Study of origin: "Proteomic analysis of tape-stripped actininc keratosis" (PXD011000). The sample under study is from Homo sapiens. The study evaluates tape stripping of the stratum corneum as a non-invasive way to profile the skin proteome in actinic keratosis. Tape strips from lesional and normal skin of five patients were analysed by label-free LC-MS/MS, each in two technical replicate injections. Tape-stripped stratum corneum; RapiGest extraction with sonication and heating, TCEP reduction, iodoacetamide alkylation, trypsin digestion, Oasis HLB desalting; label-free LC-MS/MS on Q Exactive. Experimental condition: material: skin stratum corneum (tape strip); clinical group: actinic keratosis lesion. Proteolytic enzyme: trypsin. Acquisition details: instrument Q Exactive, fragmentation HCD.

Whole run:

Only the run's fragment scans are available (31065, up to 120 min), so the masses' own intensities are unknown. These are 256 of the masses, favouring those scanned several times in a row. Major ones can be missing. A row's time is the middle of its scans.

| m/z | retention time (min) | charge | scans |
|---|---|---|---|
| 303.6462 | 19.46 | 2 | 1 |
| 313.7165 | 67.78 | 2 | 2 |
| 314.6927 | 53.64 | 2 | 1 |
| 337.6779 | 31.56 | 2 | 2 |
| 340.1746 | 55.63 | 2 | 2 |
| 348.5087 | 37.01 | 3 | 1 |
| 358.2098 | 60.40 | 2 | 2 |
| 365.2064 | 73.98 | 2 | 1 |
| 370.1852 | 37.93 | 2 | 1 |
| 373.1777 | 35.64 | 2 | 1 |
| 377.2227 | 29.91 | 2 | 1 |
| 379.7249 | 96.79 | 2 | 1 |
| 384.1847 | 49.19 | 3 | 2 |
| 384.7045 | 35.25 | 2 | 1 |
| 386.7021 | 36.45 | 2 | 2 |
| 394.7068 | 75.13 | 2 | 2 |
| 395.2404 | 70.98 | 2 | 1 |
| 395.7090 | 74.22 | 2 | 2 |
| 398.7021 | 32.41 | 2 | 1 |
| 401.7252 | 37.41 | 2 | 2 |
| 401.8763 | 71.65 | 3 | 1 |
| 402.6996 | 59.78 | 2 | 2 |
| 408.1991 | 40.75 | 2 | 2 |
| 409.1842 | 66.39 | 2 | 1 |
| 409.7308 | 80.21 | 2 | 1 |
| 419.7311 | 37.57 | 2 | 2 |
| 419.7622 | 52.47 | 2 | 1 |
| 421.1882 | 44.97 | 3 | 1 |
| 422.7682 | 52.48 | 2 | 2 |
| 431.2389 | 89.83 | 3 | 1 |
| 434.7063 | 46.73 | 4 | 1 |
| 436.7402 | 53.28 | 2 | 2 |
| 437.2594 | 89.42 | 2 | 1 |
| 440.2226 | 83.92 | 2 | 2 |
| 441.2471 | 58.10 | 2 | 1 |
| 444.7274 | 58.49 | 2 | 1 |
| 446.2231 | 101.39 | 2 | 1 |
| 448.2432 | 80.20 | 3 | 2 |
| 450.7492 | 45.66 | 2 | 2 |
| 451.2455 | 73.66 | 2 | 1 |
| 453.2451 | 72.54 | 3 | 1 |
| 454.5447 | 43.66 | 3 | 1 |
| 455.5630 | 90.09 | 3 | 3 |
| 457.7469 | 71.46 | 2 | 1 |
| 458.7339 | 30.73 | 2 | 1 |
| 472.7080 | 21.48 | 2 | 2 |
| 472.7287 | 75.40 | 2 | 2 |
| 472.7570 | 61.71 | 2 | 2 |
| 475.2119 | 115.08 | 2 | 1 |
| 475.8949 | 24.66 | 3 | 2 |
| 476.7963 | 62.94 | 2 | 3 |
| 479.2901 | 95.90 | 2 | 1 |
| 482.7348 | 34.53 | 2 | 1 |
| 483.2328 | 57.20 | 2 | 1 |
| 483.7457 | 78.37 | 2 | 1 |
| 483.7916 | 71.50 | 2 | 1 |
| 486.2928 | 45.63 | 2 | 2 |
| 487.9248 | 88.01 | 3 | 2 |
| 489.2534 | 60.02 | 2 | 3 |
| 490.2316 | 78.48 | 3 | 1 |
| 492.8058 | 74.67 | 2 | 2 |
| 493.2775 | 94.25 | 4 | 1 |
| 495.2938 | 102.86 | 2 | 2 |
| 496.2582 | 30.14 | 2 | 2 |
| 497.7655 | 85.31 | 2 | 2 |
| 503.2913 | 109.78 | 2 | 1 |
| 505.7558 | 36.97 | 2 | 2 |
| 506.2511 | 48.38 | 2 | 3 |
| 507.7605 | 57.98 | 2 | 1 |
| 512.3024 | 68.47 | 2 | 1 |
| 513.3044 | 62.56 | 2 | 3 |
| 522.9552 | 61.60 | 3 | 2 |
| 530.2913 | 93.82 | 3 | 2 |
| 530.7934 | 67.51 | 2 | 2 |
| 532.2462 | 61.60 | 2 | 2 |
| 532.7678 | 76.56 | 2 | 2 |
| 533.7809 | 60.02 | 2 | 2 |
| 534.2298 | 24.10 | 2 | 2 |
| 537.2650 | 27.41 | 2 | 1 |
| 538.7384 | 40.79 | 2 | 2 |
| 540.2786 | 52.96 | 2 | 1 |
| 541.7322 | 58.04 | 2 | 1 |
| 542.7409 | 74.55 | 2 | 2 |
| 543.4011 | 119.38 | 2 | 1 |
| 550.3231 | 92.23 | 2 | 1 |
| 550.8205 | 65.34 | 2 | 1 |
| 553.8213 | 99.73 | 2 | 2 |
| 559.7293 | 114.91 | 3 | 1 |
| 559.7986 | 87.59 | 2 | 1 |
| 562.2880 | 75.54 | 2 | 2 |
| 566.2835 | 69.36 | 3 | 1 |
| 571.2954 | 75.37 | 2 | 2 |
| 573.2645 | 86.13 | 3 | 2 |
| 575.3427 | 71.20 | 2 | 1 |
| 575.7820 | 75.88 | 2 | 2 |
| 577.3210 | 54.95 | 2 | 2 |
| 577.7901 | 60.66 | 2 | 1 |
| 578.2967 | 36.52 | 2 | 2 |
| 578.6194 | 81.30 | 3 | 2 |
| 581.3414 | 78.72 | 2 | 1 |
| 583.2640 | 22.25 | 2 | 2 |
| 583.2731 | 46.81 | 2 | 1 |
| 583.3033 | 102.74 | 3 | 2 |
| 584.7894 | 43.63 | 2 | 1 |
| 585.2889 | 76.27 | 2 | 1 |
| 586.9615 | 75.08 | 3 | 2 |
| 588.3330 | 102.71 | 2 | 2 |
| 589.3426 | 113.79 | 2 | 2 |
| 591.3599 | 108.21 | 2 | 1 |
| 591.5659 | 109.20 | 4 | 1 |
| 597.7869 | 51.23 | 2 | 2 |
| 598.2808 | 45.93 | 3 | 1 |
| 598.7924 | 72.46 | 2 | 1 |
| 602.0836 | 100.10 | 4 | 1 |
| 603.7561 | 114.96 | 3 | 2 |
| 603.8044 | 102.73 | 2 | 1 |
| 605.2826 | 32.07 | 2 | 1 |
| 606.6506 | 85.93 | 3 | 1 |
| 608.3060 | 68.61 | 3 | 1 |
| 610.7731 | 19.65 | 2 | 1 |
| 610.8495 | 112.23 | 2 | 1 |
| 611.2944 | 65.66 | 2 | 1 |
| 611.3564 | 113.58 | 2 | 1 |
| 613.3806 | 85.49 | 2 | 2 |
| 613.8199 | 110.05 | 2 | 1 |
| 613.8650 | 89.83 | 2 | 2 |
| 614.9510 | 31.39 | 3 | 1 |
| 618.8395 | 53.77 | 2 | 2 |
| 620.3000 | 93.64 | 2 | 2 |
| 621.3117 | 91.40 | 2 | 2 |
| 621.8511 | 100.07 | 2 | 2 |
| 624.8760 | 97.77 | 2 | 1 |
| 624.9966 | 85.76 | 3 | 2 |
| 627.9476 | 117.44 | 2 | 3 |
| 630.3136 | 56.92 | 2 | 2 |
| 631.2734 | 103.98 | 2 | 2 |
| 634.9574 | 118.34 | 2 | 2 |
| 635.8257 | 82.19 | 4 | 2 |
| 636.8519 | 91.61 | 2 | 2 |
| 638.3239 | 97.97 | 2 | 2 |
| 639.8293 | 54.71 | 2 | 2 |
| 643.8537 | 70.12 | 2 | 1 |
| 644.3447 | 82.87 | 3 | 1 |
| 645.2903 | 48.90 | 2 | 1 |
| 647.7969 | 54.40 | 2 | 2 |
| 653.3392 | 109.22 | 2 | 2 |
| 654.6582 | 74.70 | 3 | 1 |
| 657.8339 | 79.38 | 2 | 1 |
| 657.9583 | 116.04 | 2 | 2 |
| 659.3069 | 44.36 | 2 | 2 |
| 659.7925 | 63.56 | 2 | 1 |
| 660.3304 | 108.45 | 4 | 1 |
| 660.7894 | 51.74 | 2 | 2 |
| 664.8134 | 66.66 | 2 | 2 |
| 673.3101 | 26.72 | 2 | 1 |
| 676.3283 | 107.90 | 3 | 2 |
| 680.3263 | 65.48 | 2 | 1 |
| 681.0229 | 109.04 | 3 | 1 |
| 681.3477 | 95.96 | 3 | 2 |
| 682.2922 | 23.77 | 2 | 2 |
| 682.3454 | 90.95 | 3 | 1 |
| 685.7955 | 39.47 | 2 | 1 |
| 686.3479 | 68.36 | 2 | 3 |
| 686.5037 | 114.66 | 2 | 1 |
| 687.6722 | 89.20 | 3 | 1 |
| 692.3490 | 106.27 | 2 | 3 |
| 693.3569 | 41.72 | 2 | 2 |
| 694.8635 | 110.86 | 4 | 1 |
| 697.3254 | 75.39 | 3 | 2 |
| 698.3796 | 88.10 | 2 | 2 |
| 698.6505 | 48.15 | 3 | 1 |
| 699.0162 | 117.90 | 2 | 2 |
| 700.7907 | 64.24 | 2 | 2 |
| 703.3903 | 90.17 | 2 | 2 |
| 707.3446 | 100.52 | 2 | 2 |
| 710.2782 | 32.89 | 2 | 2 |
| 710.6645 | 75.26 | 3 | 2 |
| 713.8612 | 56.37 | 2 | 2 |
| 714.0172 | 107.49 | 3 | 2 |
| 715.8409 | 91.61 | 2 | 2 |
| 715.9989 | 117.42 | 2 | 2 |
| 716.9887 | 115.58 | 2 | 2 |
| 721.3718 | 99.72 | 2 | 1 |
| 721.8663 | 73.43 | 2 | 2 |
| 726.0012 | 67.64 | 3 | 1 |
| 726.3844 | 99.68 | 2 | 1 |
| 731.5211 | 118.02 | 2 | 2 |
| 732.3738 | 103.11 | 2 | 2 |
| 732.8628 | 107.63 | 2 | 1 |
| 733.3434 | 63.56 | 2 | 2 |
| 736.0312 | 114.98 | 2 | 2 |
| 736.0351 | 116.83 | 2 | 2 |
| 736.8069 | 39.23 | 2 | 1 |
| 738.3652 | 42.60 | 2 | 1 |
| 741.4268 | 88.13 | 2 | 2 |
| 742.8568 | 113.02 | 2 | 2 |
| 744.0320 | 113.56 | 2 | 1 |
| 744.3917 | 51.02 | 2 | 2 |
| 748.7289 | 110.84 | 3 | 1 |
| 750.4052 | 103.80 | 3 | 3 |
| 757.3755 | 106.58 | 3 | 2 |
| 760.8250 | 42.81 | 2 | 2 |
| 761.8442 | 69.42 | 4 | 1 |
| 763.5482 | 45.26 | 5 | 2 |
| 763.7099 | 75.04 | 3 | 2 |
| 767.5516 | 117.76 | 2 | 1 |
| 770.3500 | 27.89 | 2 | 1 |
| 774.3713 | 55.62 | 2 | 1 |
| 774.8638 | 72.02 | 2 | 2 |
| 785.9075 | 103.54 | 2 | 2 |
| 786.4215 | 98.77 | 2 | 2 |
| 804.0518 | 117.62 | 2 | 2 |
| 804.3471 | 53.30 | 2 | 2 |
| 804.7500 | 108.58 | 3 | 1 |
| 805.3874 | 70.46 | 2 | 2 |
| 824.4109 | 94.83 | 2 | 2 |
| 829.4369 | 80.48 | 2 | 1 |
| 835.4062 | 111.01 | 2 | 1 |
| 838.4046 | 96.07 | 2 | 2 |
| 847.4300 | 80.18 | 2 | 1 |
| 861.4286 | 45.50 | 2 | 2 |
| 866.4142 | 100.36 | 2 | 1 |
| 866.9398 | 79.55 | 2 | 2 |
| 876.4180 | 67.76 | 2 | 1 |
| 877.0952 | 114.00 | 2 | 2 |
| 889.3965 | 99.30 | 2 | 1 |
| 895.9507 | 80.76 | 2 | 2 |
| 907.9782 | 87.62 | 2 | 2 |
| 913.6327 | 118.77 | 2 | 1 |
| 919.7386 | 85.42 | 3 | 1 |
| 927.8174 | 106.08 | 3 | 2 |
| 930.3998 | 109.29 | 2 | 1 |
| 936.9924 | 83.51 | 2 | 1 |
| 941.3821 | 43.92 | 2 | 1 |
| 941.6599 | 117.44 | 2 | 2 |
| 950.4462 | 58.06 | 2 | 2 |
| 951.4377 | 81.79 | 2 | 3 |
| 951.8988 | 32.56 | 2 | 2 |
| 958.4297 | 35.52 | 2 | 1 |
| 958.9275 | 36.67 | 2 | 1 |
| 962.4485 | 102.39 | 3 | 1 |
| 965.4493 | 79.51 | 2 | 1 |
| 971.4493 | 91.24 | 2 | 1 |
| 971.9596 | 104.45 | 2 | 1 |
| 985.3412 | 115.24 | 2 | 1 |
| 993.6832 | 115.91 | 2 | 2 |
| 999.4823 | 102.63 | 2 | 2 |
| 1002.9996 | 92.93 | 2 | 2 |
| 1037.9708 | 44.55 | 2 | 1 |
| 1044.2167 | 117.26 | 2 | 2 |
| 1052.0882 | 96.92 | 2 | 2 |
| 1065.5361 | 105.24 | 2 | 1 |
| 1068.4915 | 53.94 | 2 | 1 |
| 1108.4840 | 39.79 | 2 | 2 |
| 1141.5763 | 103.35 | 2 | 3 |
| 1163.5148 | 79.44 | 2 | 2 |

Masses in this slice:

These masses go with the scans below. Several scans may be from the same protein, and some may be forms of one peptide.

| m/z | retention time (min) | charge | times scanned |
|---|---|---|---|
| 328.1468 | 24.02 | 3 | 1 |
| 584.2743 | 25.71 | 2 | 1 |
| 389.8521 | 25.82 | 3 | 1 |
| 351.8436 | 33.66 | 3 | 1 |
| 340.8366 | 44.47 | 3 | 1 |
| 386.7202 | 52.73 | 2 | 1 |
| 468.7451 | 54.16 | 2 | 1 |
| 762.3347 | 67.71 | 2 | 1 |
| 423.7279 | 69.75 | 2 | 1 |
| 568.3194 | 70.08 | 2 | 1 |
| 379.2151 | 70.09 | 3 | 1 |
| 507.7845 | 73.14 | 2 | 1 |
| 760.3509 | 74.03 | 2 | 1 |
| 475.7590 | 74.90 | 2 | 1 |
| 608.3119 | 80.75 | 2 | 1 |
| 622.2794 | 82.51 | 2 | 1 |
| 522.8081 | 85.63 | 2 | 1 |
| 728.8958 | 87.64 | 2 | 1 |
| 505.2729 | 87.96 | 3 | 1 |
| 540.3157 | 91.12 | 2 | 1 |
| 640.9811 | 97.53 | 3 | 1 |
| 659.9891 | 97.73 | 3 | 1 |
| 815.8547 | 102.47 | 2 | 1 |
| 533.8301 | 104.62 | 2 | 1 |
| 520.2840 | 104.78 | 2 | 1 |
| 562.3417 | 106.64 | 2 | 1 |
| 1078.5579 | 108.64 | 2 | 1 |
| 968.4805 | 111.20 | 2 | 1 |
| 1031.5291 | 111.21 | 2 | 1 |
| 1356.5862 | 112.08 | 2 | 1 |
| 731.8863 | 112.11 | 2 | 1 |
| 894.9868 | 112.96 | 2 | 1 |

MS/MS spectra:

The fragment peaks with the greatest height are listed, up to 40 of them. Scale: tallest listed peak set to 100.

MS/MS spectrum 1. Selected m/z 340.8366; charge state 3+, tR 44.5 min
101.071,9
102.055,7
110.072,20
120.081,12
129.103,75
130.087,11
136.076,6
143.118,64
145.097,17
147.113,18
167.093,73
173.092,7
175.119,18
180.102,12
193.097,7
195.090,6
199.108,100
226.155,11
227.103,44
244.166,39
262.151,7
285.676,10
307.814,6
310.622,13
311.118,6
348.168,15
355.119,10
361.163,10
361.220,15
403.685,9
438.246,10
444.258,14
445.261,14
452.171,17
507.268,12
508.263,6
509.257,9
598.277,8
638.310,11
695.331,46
Ions assigned: y(1)+ 147.113 | y(2)+ 244.166 | y(3)+ 438.246 | y(4)+ 598.277 | y(5)+ 695.331 | y(5)++ 348.168 | y(7)+++ 307.814 | y(1)-H2O+ 129.103 | y(1)-NH3+ 130.087 | y(2)-H2O+ 226.155 | y(6)-H2O++ 403.685 | internal-PC[+57.0215]H[+57.0215] 452.171 | imm. E 102.055 | imm. H 110.072
Interpretation: VPEPC[+57.0215]H[+57.0215]PK
Posterior probability: 75%

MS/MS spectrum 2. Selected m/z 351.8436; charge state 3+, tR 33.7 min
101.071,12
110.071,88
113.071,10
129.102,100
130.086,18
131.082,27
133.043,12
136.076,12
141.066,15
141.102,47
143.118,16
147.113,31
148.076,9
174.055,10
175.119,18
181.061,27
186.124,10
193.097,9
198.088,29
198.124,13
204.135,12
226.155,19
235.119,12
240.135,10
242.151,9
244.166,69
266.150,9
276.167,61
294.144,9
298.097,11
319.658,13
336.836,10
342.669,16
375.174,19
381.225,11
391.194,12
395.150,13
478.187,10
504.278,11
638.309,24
Ions assigned: y(1)+ 147.113 | y(2)+ 244.166 | y(3)+ 381.225 | y(5)+ 638.309 | y(5)++ 319.658 | y(1)-H2O+ 129.102 | y(1)-NH3+ 130.086 | y(2)-H2O+ 226.155 | y(6)-H2O++ 375.174 | a(1)+ 131.082 | internal-PC[+57.0215]H 395.150 | imm. H 110.071 | imm. C(cam) 133.043
Interpretation: [+57.0215]-TKEPC[+57.0215]HPK
Posterior probability: 70%

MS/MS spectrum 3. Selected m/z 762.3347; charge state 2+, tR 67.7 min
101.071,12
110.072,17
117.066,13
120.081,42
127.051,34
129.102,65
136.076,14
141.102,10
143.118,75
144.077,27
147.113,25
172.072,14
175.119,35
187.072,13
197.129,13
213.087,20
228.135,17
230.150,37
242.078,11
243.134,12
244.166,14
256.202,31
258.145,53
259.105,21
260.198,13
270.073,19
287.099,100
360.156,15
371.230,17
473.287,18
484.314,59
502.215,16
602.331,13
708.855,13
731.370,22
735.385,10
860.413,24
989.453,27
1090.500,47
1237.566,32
Ions assigned: y(1)+ 175.119 | y(4)+ 473.287 | y(5)+ 602.331 | y(6)+ 731.370 | y(7)+ 860.413 | y(8)+ 989.453 | y(9)+ 1090.500 | y(10)+ 1237.566 | b(1)+ 172.072 | b(2)+ 287.099 | b(2)-NH3+ 270.073 | a(1)+ 144.077 | a(2)+ 259.105 | internal-QV 228.135 | imm. Q 101.071 | imm. F 120.081
Interpretation: [+57.0215]-NDFTEEEEAQVR
Posterior probability: 80%

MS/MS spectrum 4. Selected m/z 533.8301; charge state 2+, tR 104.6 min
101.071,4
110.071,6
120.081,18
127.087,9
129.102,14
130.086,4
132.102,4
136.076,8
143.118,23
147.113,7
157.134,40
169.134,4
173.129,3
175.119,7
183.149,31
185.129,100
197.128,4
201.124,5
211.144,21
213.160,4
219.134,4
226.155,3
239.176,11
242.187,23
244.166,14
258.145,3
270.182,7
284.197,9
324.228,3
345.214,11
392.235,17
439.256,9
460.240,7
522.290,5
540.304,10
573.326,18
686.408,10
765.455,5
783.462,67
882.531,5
Ions assigned: y(1)+ 147.113 | y(2)+ 244.166 | y(3)+ 345.214 | y(4)+ 460.240 | y(5)+ 573.326 | y(6)+ 686.408 | y(7)+ 783.462 | y(7)++ 392.235 | y(8)+ 882.531 | b(2)+ 185.129 | b(3)+ 284.197 | y(1)-H2O+ 129.102 | y(1)-NH3+ 130.086 | y(2)-H2O+ 226.155 | y(7)-H2O+ 765.455 | a(2)+ 157.134 | internal-VP-CO 169.134 | internal-PI-CO 183.149 | internal-VP 197.128 | internal-PI 211.144 | internal-PII 324.228 | internal-PIID 439.256 | internal-PIIDT 540.304
Interpretation: LAVPIIDTPK
Posterior probability: 99%

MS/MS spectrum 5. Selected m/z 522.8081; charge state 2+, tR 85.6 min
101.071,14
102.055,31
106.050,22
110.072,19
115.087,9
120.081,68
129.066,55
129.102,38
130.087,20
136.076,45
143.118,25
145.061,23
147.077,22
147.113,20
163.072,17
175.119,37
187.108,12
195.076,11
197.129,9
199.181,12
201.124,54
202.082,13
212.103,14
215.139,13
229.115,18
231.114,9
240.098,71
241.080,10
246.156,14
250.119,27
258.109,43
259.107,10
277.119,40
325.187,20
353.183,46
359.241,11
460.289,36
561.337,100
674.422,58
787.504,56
Ions assigned: y(1)+ 175.119 | y(2)+ 246.156 | y(3)+ 359.241 | y(4)+ 460.289 | y(5)+ 561.337 | y(6)+ 674.422 | y(7)+ 787.504 | b(2)+ 258.109 | b(2)-H2O+ 240.098 | b(2)-NH3+ 241.080 | b(3)-H2O+ 353.183 | a(1)+ 102.055 | internal-LT-H2O 197.129 | internal-LT 215.139 | imm. Q 101.071
Interpretation: EQLLTTIAR
Posterior probability: 99%

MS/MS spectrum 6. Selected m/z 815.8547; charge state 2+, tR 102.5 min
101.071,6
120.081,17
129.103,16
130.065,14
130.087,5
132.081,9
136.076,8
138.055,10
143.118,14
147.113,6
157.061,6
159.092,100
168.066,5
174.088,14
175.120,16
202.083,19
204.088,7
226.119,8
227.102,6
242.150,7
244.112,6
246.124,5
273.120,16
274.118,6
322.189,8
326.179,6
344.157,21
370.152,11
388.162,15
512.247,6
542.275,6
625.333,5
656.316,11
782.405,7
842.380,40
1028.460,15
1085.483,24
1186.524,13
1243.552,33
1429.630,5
Ions assigned: y(1)+ 175.120 | y(2)+ 322.189 | y(4)+ 542.275 | y(5)+ 656.316 | y(7)+ 842.380 | y(8)+ 1028.460 | y(9)+ 1085.483 | y(10)+ 1186.524 | y(11)+ 1243.552 | y(12)+ 1429.630 | b(2)+ 202.083 | b(3)+ 388.162 | b(3)-H2O+ 370.152 | a(2)+ 174.088 | internal-SW-CO 246.124 | internal-SW 274.118 | imm. F 120.081 | imm. Y 136.076 | imm. W 159.092
Interpretation: NSWGTGWGENGYFR
Posterior probability: 99%

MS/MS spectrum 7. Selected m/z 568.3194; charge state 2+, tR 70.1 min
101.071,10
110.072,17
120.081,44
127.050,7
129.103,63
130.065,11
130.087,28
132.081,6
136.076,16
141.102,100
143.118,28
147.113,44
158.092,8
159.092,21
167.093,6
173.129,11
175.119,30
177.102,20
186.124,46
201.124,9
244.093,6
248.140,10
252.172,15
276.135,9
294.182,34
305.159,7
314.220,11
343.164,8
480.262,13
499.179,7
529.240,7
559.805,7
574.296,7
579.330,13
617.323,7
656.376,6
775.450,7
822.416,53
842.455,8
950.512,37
Ions assigned: y(1)+ 147.113 | y(2)+ 294.182 | y(3)+ 480.262 | y(4)+ 579.330 | y(7)+ 822.416 | y(8)+ 950.512 | b(1)+ 186.124 | b(2)+ 314.220 | b(6)+ 656.376 | b(7)+ 842.455 | y(1)-H2O+ 129.103 | y(1)-NH3+ 130.087 | precursor-NH3++ 559.805 | internal-GAD 244.093 | internal-GADV 343.164 | imm. F 120.081 | imm. W 159.092
Interpretation: [+57.0215]-KKGADVWFK
Posterior probability: 85%

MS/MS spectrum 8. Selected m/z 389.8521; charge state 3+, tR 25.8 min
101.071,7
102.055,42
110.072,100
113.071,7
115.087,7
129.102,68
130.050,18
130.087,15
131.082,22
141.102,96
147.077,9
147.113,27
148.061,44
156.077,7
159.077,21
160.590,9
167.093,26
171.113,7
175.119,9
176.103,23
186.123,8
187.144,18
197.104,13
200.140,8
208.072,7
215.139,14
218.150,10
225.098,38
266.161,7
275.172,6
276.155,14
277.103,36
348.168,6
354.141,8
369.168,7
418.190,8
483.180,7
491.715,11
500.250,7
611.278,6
Ions assigned: y(1)+ 148.061 | y(2)+ 276.155 | y(4)+ 500.250 | y(1)-H2O+ 130.050 | y(5)-H2O+ 611.278 | b(6)-H2O++ 369.168 | internal-ESH 354.141 | internal-EESH 483.180 | imm. E 102.055 | imm. H 110.072
Interpretation: KSH[+57.0215]EESHKE
Posterior probability: 45%
Other possibilities: [+57.0215]-KSHEESHKE (20%); KSHE[+57.0215]ESHKE (10%)

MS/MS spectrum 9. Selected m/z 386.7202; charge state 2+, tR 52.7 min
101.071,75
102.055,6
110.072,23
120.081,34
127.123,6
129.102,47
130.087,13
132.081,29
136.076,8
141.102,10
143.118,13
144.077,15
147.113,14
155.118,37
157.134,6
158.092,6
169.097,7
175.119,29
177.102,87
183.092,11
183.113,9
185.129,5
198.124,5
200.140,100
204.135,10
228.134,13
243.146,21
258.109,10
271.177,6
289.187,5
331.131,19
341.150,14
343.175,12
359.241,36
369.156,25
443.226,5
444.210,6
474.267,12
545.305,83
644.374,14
Ions assigned: y(1)+ 175.119 | y(3)+ 359.241 | y(4)+ 474.267 | y(5)+ 545.305 | y(6)+ 644.374 | b(2)+ 228.134 | y(1)-NH3+ 158.092 | a(1)+ 101.071 | a(2)+ 200.140 | a(3)+ 271.177 | internal-AI-CO 157.134 | internal-AI 185.129 | internal-ADA 258.109
Interpretation: [+57.0215]-AVADAIR
Posterior probability: 85%

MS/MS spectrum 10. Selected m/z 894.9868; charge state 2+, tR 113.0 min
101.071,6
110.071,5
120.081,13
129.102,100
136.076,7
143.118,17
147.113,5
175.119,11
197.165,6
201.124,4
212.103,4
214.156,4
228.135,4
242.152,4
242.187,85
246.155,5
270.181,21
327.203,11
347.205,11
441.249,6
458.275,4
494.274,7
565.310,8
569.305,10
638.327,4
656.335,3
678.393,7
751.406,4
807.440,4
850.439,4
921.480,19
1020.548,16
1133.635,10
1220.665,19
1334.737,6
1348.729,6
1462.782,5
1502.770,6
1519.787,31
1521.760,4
Ions assigned: y(1)+ 175.119 | y(2)+ 246.155 | y(3)+ 347.205 | y(4)+ 494.274 | y(5)+ 565.310 | y(6)+ 678.393 | y(7)+ 807.440 | y(8)+ 921.480 | y(9)+ 1020.548 | y(10)+ 1133.635 | y(11)+ 1220.665 | y(12)+ 1348.729 | y(14)+ 1519.787 | b(2)+ 270.181 | b(3)+ 327.203 | b(4)+ 441.249 | b(5)+ 569.305 | b(6)+ 656.335 | y(14)-NH3+ 1502.770 | b(6)-H2O+ 638.327 | b(7)-H2O+ 751.406 | a(1)+ 129.102 | a(2)+ 242.187 | internal-SL 201.124 | imm. Q 101.071 | imm. F 120.081
Interpretation: [+57.0215]-VIGNQSLVNELAFTAR
Posterior probability: 65%

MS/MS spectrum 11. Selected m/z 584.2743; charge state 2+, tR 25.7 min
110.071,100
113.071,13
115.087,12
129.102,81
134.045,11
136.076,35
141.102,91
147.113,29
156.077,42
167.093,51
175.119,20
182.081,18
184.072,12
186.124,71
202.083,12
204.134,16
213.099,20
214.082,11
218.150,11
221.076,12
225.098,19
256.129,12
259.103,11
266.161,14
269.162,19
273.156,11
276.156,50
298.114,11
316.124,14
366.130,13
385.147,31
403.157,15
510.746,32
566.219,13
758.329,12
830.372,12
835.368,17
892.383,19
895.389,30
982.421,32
Ions assigned: y(2)+ 276.156 | y(6)+ 758.329 | y(7)+ 895.389 | y(8)+ 982.421 | b(1)+ 186.124 | b(2)+ 273.156 | b(7)+ 892.383 | b(8)++ 510.746 | b(2)-NH3+ 256.129 | imm. H 110.071
Interpretation: [+57.0215]-KSHEESHKE
Posterior probability: 60%
Other possibilities: K[+57.0215]SHEESHKE (25%)

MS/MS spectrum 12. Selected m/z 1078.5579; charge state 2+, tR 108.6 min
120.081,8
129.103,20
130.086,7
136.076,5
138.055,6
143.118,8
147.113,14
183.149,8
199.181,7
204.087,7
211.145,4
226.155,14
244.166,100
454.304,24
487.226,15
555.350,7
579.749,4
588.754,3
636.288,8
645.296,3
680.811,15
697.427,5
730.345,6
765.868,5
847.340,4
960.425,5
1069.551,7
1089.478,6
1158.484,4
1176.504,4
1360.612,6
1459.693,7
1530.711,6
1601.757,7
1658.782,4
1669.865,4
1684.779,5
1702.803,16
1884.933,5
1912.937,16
Ions assigned: y(1)+ 147.113 | y(2)+ 244.166 | y(4)+ 454.304 | y(5)+ 555.350 | y(7)+ 697.427 | y(16)+ 1669.865 | b(4)+ 487.226 | b(7)+ 847.340 | b(8)+ 960.425 | b(9)+ 1089.478 | b(10)+ 1176.504 | b(10)++ 588.754 | b(11)++ 645.296 | b(12)+ 1360.612 | b(12)++ 680.811 | b(13)+ 1459.693 | b(13)++ 730.345 | b(14)+ 1530.711 | b(14)++ 765.868 | b(15)+ 1601.757 | b(16)+ 1702.803 | b(18)+ 1912.937 | y(1)-H2O+ 129.103 | y(1)-NH3+ 130.086 | y(2)-H2O+ 226.155 | b(10)-H2O+ 1158.484 | b(10)-H2O++ 579.749 | b(11)-H2O++ 636.288 | b(16)-H2O+ 1684.779 | precursor-H2O++ 1069.551 | internal-PI-CO 183.149 | internal-PI 211.145
Interpretation: RGTD[+57.0215]EC[+57.0215]AIESIAVAATPIPK
Posterior probability: 20%
Other possibilities: [+57.0215]-RGTDEC[+57.0215]AIESIAVAATPIPK (15%)

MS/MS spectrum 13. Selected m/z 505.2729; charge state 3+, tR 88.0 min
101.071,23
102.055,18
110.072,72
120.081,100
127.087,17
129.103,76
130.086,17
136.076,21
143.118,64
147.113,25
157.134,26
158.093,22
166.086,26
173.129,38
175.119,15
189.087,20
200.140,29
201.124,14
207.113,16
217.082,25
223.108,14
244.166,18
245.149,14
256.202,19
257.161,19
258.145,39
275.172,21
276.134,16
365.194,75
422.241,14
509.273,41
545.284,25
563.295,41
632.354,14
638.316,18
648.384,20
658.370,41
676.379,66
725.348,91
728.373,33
Ions assigned: y(1)+ 147.113 | y(2)+ 275.172 | y(3)+ 422.241 | y(4)+ 509.273 | y(5)+ 638.316 | y(6)+ 725.348 | b(3)+ 365.194 | b(5)+ 563.295 | b(6)+ 676.379 | y(1)-H2O+ 129.103 | y(1)-NH3+ 130.086 | y(2)-H2O+ 257.161 | y(2)-NH3+ 258.145 | b(5)-H2O+ 545.284 | b(6)-H2O+ 658.370 | a(2)+ 200.140 | a(6)+ 648.384 | internal-IS-CO 173.129 | internal-SE-CO 189.087 | internal-IS 201.124 | internal-SE 217.082 | internal-FQ 276.134 | imm. Q 101.071 | imm. E 102.055 | imm. H 110.072 | imm. F 120.081
Interpretation: [+57.0215]-GIHPTIISESFQK
Posterior probability: 70%
Other possibilities: GIH[+57.0215]PTIISESFQK (5%)

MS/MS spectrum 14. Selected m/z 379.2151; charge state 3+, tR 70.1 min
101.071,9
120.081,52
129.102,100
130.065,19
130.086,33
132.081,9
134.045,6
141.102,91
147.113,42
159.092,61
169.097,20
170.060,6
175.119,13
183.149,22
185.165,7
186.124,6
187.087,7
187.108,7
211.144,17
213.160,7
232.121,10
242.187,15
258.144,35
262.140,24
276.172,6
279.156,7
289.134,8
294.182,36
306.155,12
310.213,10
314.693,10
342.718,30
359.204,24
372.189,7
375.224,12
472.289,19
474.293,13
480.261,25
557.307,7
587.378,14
Same neutral mass as scan 7, in a different charge state and at about the same time. The peaks in common include scan 7's b(1)+, y(1)+, y(2)+ and y(3)+.
Ions assigned: y(1)+ 147.113 | y(2)+ 294.182 | y(3)+ 480.261 | b(1)+ 186.124 | b(5)+ 557.307 | b(5)++ 279.156 | y(1)-H2O+ 129.102 | y(1)-NH3+ 130.086 | y(2)-H2O+ 276.172 | y(3)-NH3++ 232.121 | internal-KGAD 372.189 | imm. F 120.081 | imm. W 159.092
Interpretation: [+57.0215]-KKGADVWFK
Posterior probability: 70%

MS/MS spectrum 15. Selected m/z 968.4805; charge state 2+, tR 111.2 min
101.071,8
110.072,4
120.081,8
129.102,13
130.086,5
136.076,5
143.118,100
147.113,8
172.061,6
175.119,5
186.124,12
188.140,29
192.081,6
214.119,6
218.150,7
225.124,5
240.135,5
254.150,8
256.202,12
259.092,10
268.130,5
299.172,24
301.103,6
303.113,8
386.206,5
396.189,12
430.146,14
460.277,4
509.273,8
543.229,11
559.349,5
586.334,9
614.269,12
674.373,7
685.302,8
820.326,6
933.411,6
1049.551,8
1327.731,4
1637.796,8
Ions assigned: y(1)+ 147.113 | y(2)+ 218.150 | y(4)+ 460.277 | y(5)+ 559.349 | y(6)+ 674.373 | y(9)+ 1049.551 | y(15)+ 1637.796 | b(2)+ 299.172 | b(3)+ 386.206 | y(1)-H2O+ 129.102 | y(1)-NH3+ 130.086 | a(1)+ 143.118 | imm. Q 101.071 | imm. F 120.081
Interpretation: [+57.0215]-LQSSDGEIFEVDVEIAK
Posterior probability: 70%

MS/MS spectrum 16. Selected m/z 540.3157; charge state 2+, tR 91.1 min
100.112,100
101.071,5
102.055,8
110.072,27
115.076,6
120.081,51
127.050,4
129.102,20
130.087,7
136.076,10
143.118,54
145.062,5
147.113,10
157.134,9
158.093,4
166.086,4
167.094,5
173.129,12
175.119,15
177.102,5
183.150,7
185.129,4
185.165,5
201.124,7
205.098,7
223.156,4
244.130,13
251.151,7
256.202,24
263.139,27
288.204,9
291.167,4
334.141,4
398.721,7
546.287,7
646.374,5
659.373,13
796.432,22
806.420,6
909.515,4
Ions assigned: y(1)+ 175.119 | y(2)+ 288.204 | y(4)+ 546.287 | y(5)+ 659.373 | y(6)+ 796.432 | y(6)++ 398.721 | y(7)+ 909.515 | y(1)-NH3+ 158.093 | a(1)+ 143.118 | a(2)+ 256.202 | imm. E 102.055 | imm. H 110.072
Interpretation: [+57.0215]-LLHIEELR
Posterior probability: 85%

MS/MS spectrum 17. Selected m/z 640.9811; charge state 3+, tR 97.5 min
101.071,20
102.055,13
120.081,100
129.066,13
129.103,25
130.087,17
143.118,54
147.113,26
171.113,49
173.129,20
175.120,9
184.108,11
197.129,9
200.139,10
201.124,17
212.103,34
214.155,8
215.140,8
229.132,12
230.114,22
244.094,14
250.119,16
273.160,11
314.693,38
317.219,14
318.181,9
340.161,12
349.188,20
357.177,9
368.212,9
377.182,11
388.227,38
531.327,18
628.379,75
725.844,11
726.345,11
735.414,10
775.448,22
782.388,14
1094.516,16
Ions assigned: y(1)+ 147.113 | y(3)+ 317.219 | y(6)+ 735.414 | y(6)++ 368.212 | y(9)+ 1094.516 | y(12)++ 725.844 | y(13)++ 782.388 | b(2)+ 129.066 | b(3)+ 230.114 | y(1)-H2O+ 129.103 | y(1)-NH3+ 130.087 | b(3)-H2O+ 212.103 | b(4)-H2O+ 340.161 | a(2)+ 101.071 | internal-IEN 357.177 | imm. E 102.055 | imm. F 120.081 | y(12)++ isotope 726.345
Interpretation: AGTQIENIDEDFRDGLK
Posterior probability: 99%

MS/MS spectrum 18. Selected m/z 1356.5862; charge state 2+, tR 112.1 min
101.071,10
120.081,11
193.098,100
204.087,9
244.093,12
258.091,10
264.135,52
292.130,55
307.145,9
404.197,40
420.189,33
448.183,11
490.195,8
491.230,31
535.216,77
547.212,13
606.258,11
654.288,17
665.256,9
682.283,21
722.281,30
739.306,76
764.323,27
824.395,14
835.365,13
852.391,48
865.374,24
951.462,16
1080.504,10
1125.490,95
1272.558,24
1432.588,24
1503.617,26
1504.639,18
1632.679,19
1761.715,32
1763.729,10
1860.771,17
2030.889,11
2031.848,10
Ions assigned: y(2)+ 307.145 | y(3)+ 404.197 | y(4)+ 491.230 | y(5)+ 606.258 | y(7)+ 764.323 | y(8)+ 865.374 | y(10)+ 1125.490 | y(11)+ 1272.558 | y(12)+ 1432.588 | y(13)+ 1503.617 | y(14)+ 1632.679 | y(15)+ 1761.715 | y(16)+ 1860.771 | y(18)+ 2030.889 | b(2)+ 292.130 | b(3)+ 420.189 | b(4)+ 535.216 | b(5)+ 682.283 | b(6)+ 739.306 | b(7)+ 852.391 | b(8)+ 951.462 | b(9)+ 1080.504 | b(5)-NH3+ 665.256 | b(6)-NH3+ 722.281 | b(7)-NH3+ 835.365 | a(1)+ 193.098 | a(2)+ 264.135 | a(5)+ 654.288 | a(7)+ 824.395 | internal-QD 244.093 | internal-PC[+57.0215] 258.091 | internal-QDFG 448.183 | imm. Q 101.071 | imm. F 120.081
Interpretation: [+57.0215]-YAQDFGLVEEAC[+57.0215]FPYTGTDSPC[+57.0215]K
Posterior probability: 75%

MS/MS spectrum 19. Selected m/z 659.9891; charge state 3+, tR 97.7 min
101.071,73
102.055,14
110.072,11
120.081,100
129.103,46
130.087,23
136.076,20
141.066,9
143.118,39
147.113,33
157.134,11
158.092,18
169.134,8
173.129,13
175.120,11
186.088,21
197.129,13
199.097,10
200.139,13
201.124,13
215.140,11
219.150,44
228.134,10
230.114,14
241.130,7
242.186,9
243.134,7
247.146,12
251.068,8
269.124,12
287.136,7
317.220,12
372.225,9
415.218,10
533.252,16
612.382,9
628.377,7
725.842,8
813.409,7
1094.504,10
Ions assigned: y(1)+ 147.113 | y(3)+ 317.220 | y(9)+ 1094.504 | y(12)++ 725.842 | b(2)+ 186.088 | b(3)+ 287.136 | y(1)-H2O+ 129.103 | y(1)-NH3+ 130.087 | y(2)-H2O+ 242.186 | y(4)-NH3+ 415.218 | b(3)-H2O+ 269.124 | a(1)+ 101.071 | a(2)+ 158.092 | internal-NI-CO 200.139 | internal-IE-CO 215.140 | internal-NI 228.134 | internal-TQ 230.114 | internal-IE 243.134 | imm. E 102.055 | imm. F 120.081
Interpretation: [+57.0215]-AGTQIENIDEDFRDGLK
Posterior probability: 35%

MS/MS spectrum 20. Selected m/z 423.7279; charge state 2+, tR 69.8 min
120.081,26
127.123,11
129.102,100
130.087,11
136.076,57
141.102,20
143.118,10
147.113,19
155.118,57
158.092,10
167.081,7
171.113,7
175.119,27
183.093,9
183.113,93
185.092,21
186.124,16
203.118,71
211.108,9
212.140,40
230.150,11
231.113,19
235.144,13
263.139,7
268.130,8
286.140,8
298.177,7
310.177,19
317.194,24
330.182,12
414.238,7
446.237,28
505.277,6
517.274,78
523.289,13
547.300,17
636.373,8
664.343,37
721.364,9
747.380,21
Ions assigned: y(1)+ 175.119 | y(3)+ 317.194 | y(4)+ 446.237 | y(5)+ 517.274 | y(6)+ 664.343 | y(7)+ 721.364 | b(2)+ 183.113 | b(3)+ 330.182 | y(1)-NH3+ 158.092 | a(2)+ 155.118 | imm. F 120.081
Interpretation: [+26.0157]-VGFAEAAR
Posterior probability: 85%

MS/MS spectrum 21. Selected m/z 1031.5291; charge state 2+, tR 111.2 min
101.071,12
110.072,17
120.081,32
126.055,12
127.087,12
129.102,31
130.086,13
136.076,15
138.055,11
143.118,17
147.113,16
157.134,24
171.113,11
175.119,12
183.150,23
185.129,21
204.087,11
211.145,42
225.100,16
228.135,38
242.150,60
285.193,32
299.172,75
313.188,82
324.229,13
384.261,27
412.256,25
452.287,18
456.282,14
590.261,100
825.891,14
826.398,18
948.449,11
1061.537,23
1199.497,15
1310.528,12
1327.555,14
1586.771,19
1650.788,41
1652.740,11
Ions assigned: y(1)+ 147.113 | y(4)+ 590.261 | y(9)+ 1199.497 | y(10)+ 1327.555 | y(13)+ 1650.788 | y(13)++ 825.891 | b(2)+ 185.129 | b(3)+ 242.150 | b(4)+ 313.188 | b(5)+ 412.256 | y(1)-H2O+ 129.102 | y(1)-NH3+ 130.086 | y(10)-NH3+ 1310.528 | a(2)+ 157.134 | a(4)+ 285.193 | a(5)+ 384.261 | internal-IG-CO 143.118 | internal-IG 171.113 | internal-PL-CO 183.150 | internal-PL 211.145 | internal-GAV 228.135 | internal-IQG 299.172 | internal-PLI 324.229 | internal-PLIQ 452.287 | imm. Q 101.071 | imm. Y 136.076 | y(13)++ isotope 826.398
Interpretation: AIGAVPLIQGEYM[+15.9949]IPC[+57.0215]E[+57.0215]K
Posterior probability: 40%

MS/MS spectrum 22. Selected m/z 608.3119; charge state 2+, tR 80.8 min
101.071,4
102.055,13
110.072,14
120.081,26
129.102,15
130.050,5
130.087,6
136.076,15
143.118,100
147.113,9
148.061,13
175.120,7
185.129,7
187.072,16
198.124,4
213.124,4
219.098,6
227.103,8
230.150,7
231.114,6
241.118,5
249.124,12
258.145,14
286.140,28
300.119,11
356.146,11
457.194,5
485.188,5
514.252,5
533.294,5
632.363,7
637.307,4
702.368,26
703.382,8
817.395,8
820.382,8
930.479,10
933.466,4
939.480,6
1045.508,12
Ions assigned: y(1)+ 147.113 | y(6)+ 702.368 | y(7)+ 817.395 | y(8)+ 930.479 | y(9)+ 1045.508 | b(2)+ 286.140 | b(4)+ 514.252 | y(1)-H2O+ 129.102 | y(1)-NH3+ 130.087 | a(1)+ 143.118 | a(2)+ 258.145 | internal-PE 227.103 | internal-PEE 356.146 | internal-PEET 457.194 | imm. E 102.055
Interpretation: [+57.0215]-IDIDPEETVK
Posterior probability: 85%

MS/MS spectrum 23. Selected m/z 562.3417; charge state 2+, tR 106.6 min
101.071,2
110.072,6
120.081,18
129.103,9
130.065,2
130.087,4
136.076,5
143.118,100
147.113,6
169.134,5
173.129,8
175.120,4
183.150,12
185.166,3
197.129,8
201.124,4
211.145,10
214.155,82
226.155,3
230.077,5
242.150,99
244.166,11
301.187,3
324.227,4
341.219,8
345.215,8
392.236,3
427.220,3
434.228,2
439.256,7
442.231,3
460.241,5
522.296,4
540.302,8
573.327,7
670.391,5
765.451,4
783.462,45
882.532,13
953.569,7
Against scan 4, this peptide measures about 57.02 Da heavier. Shared peaks include scan 4's y(1)+, y(2)+, y(3)+, y(4)+, y(5)+, y(7)+, y(7)++ and y(8)+. Moved by the same mass: scan 4's b(2)+ to 242.150, b(3)+ to 341.219.
Ions assigned: y(1)+ 147.113 | y(2)+ 244.166 | y(3)+ 345.215 | y(4)+ 460.241 | y(5)+ 573.327 | y(7)+ 783.462 | y(7)++ 392.236 | y(8)+ 882.532 | y(9)+ 953.569 | b(2)+ 242.150 | b(3)+ 341.219 | y(1)-H2O+ 129.103 | y(1)-NH3+ 130.087 | y(2)-H2O+ 226.155 | y(4)-H2O+ 442.231 | y(7)-H2O+ 765.451 | a(1)+ 143.118 | a(2)+ 214.155 | internal-VP-CO 169.134 | internal-PI-CO 183.150 | internal-VP 197.129 | internal-PI 211.145 | internal-PII 324.227 | internal-IDTP 427.220 | internal-PIID 439.256 | internal-PIIDT 540.302
Interpretation: [+57.0215]-LAVPIIDTPK
Posterior probability: 85%

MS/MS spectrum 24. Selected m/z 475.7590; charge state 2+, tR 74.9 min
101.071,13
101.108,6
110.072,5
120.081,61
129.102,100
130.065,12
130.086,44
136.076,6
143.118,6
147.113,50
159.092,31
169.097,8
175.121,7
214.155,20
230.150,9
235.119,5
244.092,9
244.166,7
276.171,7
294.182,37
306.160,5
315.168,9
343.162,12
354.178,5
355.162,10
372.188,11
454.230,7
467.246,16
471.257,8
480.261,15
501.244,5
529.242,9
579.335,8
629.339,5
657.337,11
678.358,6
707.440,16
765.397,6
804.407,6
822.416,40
Compared with scan 7, this peptide measures about 185.12 Da lighter. Recurring here: that scan's y(1)+, y(2)+, y(3)+, y(4)+ and y(7)+. Moved by the same mass: that scan's b(6)+ to 471.257 (b(5)+ here), b(7)+ to 657.337 (b(6)+ here), y(8)+ to 765.397 (y(6)+ here).
Ions assigned: y(1)+ 147.113 | y(2)+ 294.182 | y(3)+ 480.261 | y(4)+ 579.335 | y(6)+ 765.397 | y(7)+ 822.416 | b(4)+ 372.188 | b(5)+ 471.257 | b(6)+ 657.337 | b(7)+ 804.407 | y(1)-H2O+ 129.102 | y(1)-NH3+ 130.086 | y(2)-H2O+ 276.171 | b(2)-NH3+ 169.097 | b(4)-H2O+ 354.178 | b(4)-NH3+ 355.162 | b(5)-NH3+ 454.230 | a(1)+ 101.108 | a(6)+ 629.339 | precursor-NH3++ 467.246 | internal-GAD 244.092 | internal-GADV 343.162 | imm. F 120.081 | imm. W 159.092
Interpretation: KGADVWFK
Posterior probability: 99%

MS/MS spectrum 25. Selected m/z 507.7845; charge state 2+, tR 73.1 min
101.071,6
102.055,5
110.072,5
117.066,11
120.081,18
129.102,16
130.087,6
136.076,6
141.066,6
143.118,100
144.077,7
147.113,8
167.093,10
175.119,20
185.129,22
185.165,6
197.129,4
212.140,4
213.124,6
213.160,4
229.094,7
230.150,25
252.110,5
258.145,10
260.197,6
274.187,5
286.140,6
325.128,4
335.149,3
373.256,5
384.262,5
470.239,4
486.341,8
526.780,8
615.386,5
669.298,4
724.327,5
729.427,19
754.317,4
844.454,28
Ions assigned: y(1)+ 175.119 | y(2)+ 274.187 | y(3)+ 373.256 | y(4)+ 486.341 | y(5)+ 615.386 | y(6)+ 729.427 | y(7)+ 844.454 | b(2)+ 286.140 | a(1)+ 143.118 | a(2)+ 258.145 | internal-LV-CO 185.165 | internal-LV 213.160 | imm. E 102.055
Interpretation: [+57.0215]-IDNELVVR
Posterior probability: 85%

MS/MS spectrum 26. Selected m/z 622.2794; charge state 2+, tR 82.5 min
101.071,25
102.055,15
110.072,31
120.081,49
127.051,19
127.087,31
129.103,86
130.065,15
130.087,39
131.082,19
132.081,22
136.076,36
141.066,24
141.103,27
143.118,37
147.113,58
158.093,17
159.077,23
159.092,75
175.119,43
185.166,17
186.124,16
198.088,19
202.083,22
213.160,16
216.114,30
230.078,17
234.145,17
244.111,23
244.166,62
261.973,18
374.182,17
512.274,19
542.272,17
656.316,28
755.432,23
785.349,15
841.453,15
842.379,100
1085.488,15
Compared with scan 6, this peptide measures about 387.15 Da lighter. The peaks in common include scan 6's y(1)+, y(4)+, y(5)+, y(7)+ and y(9)+.
Ions assigned: y(1)+ 175.119 | y(4)+ 542.272 | y(5)+ 656.316 | y(6)+ 785.349 | y(7)+ 842.379 | y(9)+ 1085.488 | b(2)+ 159.077 | y(1)-NH3+ 158.093 | b(2)-H2O+ 141.066 | b(3)-H2O+ 198.088 | a(2)+ 131.082 | imm. E 102.055 | imm. F 120.081 | imm. Y 136.076 | imm. W 159.092
Interpretation: GTGWGENGYFR
Posterior probability: 99%

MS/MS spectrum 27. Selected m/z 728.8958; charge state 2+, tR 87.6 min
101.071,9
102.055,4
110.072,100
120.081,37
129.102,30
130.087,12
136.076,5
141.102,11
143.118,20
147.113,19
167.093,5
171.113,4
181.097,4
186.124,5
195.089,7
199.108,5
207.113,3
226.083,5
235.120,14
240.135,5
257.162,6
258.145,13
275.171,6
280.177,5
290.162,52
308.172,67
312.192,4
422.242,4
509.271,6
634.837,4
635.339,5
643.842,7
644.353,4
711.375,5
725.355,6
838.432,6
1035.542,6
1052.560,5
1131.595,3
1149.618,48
Ions assigned: y(1)+ 147.113 | y(2)+ 275.171 | y(3)+ 422.242 | y(4)+ 509.271 | y(6)+ 725.355 | y(7)+ 838.432 | y(9)+ 1052.560 | y(10)+ 1149.618 | y(11)++ 643.842 | b(2)+ 171.113 | b(3)+ 308.172 | b(10)+ 1035.542 | y(1)-H2O+ 129.102 | y(1)-NH3+ 130.087 | y(2)-H2O+ 257.162 | y(2)-NH3+ 258.145 | y(11)-H2O++ 634.837 | b(3)-H2O+ 290.162 | a(2)+ 143.118 | a(3)+ 280.177 | internal-PT-H2O 181.097 | internal-PT 199.108 | internal-HP 235.120 | internal-PTI 312.192 | imm. Q 101.071 | imm. E 102.055 | imm. H 110.072 | imm. F 120.081 | y(11)-H2O++ isotope 635.339
Interpretation: GIHPTIISESFQK
Posterior probability: 99%

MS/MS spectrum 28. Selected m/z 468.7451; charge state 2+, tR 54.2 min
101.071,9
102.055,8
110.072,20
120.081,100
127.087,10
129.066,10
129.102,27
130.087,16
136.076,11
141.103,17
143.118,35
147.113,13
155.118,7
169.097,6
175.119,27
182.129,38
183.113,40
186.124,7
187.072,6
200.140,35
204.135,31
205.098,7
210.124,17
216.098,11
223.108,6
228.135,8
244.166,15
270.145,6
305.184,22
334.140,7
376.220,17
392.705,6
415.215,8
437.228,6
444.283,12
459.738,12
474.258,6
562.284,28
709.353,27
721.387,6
Ions assigned: none
Interpretation: none found

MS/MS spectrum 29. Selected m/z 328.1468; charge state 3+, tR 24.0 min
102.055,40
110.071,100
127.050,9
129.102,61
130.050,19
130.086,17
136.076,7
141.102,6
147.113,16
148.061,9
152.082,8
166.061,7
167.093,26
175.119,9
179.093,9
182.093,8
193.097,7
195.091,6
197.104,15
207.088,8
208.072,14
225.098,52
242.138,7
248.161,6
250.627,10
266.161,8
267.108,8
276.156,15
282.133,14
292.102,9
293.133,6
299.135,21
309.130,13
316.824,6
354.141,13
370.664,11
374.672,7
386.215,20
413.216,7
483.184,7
Ions assigned: y(1)+ 148.061 | y(2)+ 276.156 | y(3)+ 413.216 | y(4)++ 250.627 | y(7)+++ 299.135 | b(2)+ 225.098 | b(3)+ 354.141 | b(4)+ 483.184 | y(1)-H2O+ 130.050 | y(6)-H2O++ 370.664 | b(2)-H2O+ 207.088 | a(2)+ 197.104 | internal-HK 266.161 | internal-HE 267.108 | imm. E 102.055 | imm. H 110.071
Interpretation: SHEESHKE
Posterior probability: 99%

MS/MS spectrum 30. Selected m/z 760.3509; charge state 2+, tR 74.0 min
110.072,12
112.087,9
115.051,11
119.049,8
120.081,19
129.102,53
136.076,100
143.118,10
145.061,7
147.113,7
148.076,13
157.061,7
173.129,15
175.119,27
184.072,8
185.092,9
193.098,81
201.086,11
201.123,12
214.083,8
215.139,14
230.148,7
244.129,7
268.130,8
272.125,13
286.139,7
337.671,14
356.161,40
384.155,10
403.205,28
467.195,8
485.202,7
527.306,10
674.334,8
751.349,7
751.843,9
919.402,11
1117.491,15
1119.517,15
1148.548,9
Ions assigned: y(1)+ 175.119 | y(3)+ 403.205 | y(5)+ 674.334 | y(5)++ 337.671 | b(2)+ 384.155 | b(3)+ 485.202 | b(8)+ 1117.491 | y(7)-NH3+ 919.402 | y(9)-NH3+ 1119.517 | b(3)-H2O+ 467.195 | a(1)+ 193.098 | a(2)+ 356.161 | precursor-H2O++ 751.349 | precursor-NH3++ 751.843 | internal-TV-CO 173.129 | internal-TV 201.123 | imm. R-NH3 112.087 | imm. F 120.081 | imm. Y 136.076
Interpretation: [+57.0215]-YYTVFDRDNNR
Posterior probability: 70%

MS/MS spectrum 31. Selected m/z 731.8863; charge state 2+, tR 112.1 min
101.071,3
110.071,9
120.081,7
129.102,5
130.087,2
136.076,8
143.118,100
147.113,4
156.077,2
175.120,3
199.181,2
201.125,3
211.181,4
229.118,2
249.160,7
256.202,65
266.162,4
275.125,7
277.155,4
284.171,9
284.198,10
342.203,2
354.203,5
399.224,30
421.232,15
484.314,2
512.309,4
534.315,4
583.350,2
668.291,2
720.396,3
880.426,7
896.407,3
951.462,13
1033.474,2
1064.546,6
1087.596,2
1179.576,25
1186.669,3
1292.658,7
Ions assigned: y(1)+ 147.113 | y(2)+ 284.171 | y(3)+ 421.232 | y(4)+ 534.315 | y(5)+ 720.396 | y(6)+ 880.426 | y(7)+ 951.462 | y(8)+ 1064.546 | y(10)+ 1292.658 | b(2)+ 284.198 | b(3)+ 399.224 | b(4)+ 512.309 | b(5)+ 583.350 | y(1)-H2O+ 129.102 | y(1)-NH3+ 130.087 | y(2)-H2O+ 266.162 | a(1)+ 143.118 | a(2)+ 256.202 | a(4)+ 484.314 | internal-LD-CO 201.125 | internal-LD 229.118 | internal-HH 275.125 | internal-LDI 342.203 | imm. H 110.071
Interpretation: [+57.0215]-LLDIAC[+57.0215]WIHHK
Posterior probability: 90%

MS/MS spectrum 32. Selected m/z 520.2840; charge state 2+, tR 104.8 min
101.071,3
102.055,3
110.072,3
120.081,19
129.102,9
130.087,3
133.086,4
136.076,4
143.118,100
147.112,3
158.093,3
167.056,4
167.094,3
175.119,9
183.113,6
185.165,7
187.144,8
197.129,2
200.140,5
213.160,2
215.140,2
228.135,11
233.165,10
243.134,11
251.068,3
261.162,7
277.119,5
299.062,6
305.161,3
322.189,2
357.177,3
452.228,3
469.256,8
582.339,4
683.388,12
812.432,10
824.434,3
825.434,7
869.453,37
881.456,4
Ions assigned: y(1)+ 175.119 | y(2)+ 322.189 | y(3)+ 469.256 | y(4)+ 582.339 | y(5)+ 683.388 | y(6)+ 812.432 | y(7)+ 869.453 | b(2)+ 228.135 | b(3)+ 357.177 | y(1)-NH3+ 158.093 | y(2)-NH3+ 305.161 | y(3)-NH3+ 452.228 | a(1)+ 143.118 | a(2)+ 200.140 | internal-TI-CO 187.144 | internal-TI-H2O 197.129 | internal-TI 215.140 | internal-IF-CO 233.165 | internal-IF 261.162 | imm. E 102.055 | imm. F 120.081
Interpretation: [+57.0215]-IGETIFFR
Posterior probability: 85%

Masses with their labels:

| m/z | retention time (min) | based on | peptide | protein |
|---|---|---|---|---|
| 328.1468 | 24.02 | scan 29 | SHEESHKE | S100A8 |
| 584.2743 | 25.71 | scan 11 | [+57.0215]-KSHEESHKE (site uncertain) | S100A8 |
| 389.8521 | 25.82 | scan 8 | KSH[+57.0215]EESHKE (only a guess) | S100A8, if the peptide is right |
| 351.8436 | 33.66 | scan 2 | [+57.0215]-TKEPC[+57.0215]HPK (uncertain) | SPRR1A (or a close relative), if the peptide is right |
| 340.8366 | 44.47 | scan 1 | VPEPC[+57.0215]H[+57.0215]PK (uncertain) | SPRR1A (or a close relative), if the peptide is right |
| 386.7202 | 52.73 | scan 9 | [+57.0215]-AVADAIR | CCT4 |
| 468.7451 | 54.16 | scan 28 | unassigned | - |
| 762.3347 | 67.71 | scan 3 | [+57.0215]-NDFTEEEEAQVR (uncertain) | SKP1, if the peptide is right |
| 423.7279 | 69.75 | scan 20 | [+26.0157]-VGFAEAAR | CTSD |
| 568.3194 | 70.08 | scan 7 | [+57.0215]-KKGADVWFK | S100A8 |
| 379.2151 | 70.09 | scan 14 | [+57.0215]-KKGADVWFK (uncertain) | S100A8, if the peptide is right |
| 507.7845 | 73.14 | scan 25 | [+57.0215]-IDNELVVR | CYB5R2 |
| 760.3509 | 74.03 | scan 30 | [+57.0215]-YYTVFDRDNNR (uncertain) | CTSD, if the peptide is right |
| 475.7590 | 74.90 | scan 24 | KGADVWFK | S100A8 |
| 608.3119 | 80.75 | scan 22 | [+57.0215]-IDIDPEETVK | RAD23B |
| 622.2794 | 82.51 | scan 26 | GTGWGENGYFR | CTSC |
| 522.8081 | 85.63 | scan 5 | EQLLTTIAR | ACTN4 (or a close relative) |
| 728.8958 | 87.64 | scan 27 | GIHPTIISESFQK | CCT4 |
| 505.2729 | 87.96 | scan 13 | [+57.0215]-GIHPTIISESFQK (uncertain) | CCT4, if the peptide is right |
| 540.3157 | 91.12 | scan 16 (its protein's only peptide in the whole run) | [+57.0215]-LLHIEELR | RTRAF (rests on one peptide) |
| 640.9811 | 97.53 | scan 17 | AGTQIENIDEDFRDGLK | ACTN4 |
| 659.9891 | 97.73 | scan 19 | [+57.0215]-AGTQIENIDEDFRDGLK (only a guess) | ACTN4, if the peptide is right |
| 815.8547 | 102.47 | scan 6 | NSWGTGWGENGYFR | CTSC |
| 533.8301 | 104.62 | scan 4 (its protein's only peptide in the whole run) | LAVPIIDTPK | PRSS27 (rests on one peptide) |
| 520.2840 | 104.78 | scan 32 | [+57.0215]-IGETIFFR | CYB5R2 |
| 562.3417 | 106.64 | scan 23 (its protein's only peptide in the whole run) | [+57.0215]-LAVPIIDTPK | PRSS27 (rests on one peptide) |
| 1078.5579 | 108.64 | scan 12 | RGTD[+57.0215]EC[+57.0215]AIESIAVAATPIPK (only a guess) | CTSC, if the peptide is right |
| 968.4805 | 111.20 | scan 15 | [+57.0215]-LQSSDGEIFEVDVEIAK (uncertain) | SKP1, if the peptide is right |
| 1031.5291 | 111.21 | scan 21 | AIGAVPLIQGEYM[+15.9949]IPC[+57.0215]E[+57.0215]K (only a guess) | CTSD, if the peptide is right |
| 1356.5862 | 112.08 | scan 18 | [+57.0215]-YAQDFGLVEEAC[+57.0215]FPYTGTDSPC[+57.0215]K (uncertain) | CTSC, if the peptide is right |
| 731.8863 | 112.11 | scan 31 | [+57.0215]-LLDIAC[+57.0215]WIHHK | CTSD |
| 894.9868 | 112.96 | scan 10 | [+57.0215]-VIGNQSLVNELAFTAR (uncertain) | ECH1, if the peptide is right |

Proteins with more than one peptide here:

- Scans 5 and 17: 2 peptides of Alpha-actinin-4 (ACTN4, O43707). These scans cover residues 67-83 and 737-745 of its 911 residues. 1 of the peptides could also come from a close relative. Scan 19 may belong here too.
- Scans 6 and 26: 2 peptides of Dipeptidyl peptidase 1 (CTSC, P53634). These scans cover residues 427-440 of its 463 residues. Scans 12 and 18 may belong here too.
- Scans 7, 11, 24 and 29: 4 peptides of Protein S100-A8 (S100A8, P05109). These scans cover residues 48-56 and 85-93 of its 93 residues. Scans 8 and 14 may belong here too.
- Scans 9 and 27: 2 peptides of T-complex protein 1 subunit delta (CCT4, P50991). These scans cover residues 43-49 and 127-139 of its 539 residues. Scan 13 may belong here too.
- Scans 20 and 31: 2 peptides of Cathepsin D (CTSD, P07339). These scans cover residues 112-122 and 404-411 of its 412 residues. Scans 21 and 30 may belong here too.
- Scans 25 and 32: 2 peptides of NADH-cytochrome b5 reductase 2 (CYB5R2, Q6BCY4). These scans cover residues 60-67 and 111-118 of its 276 residues.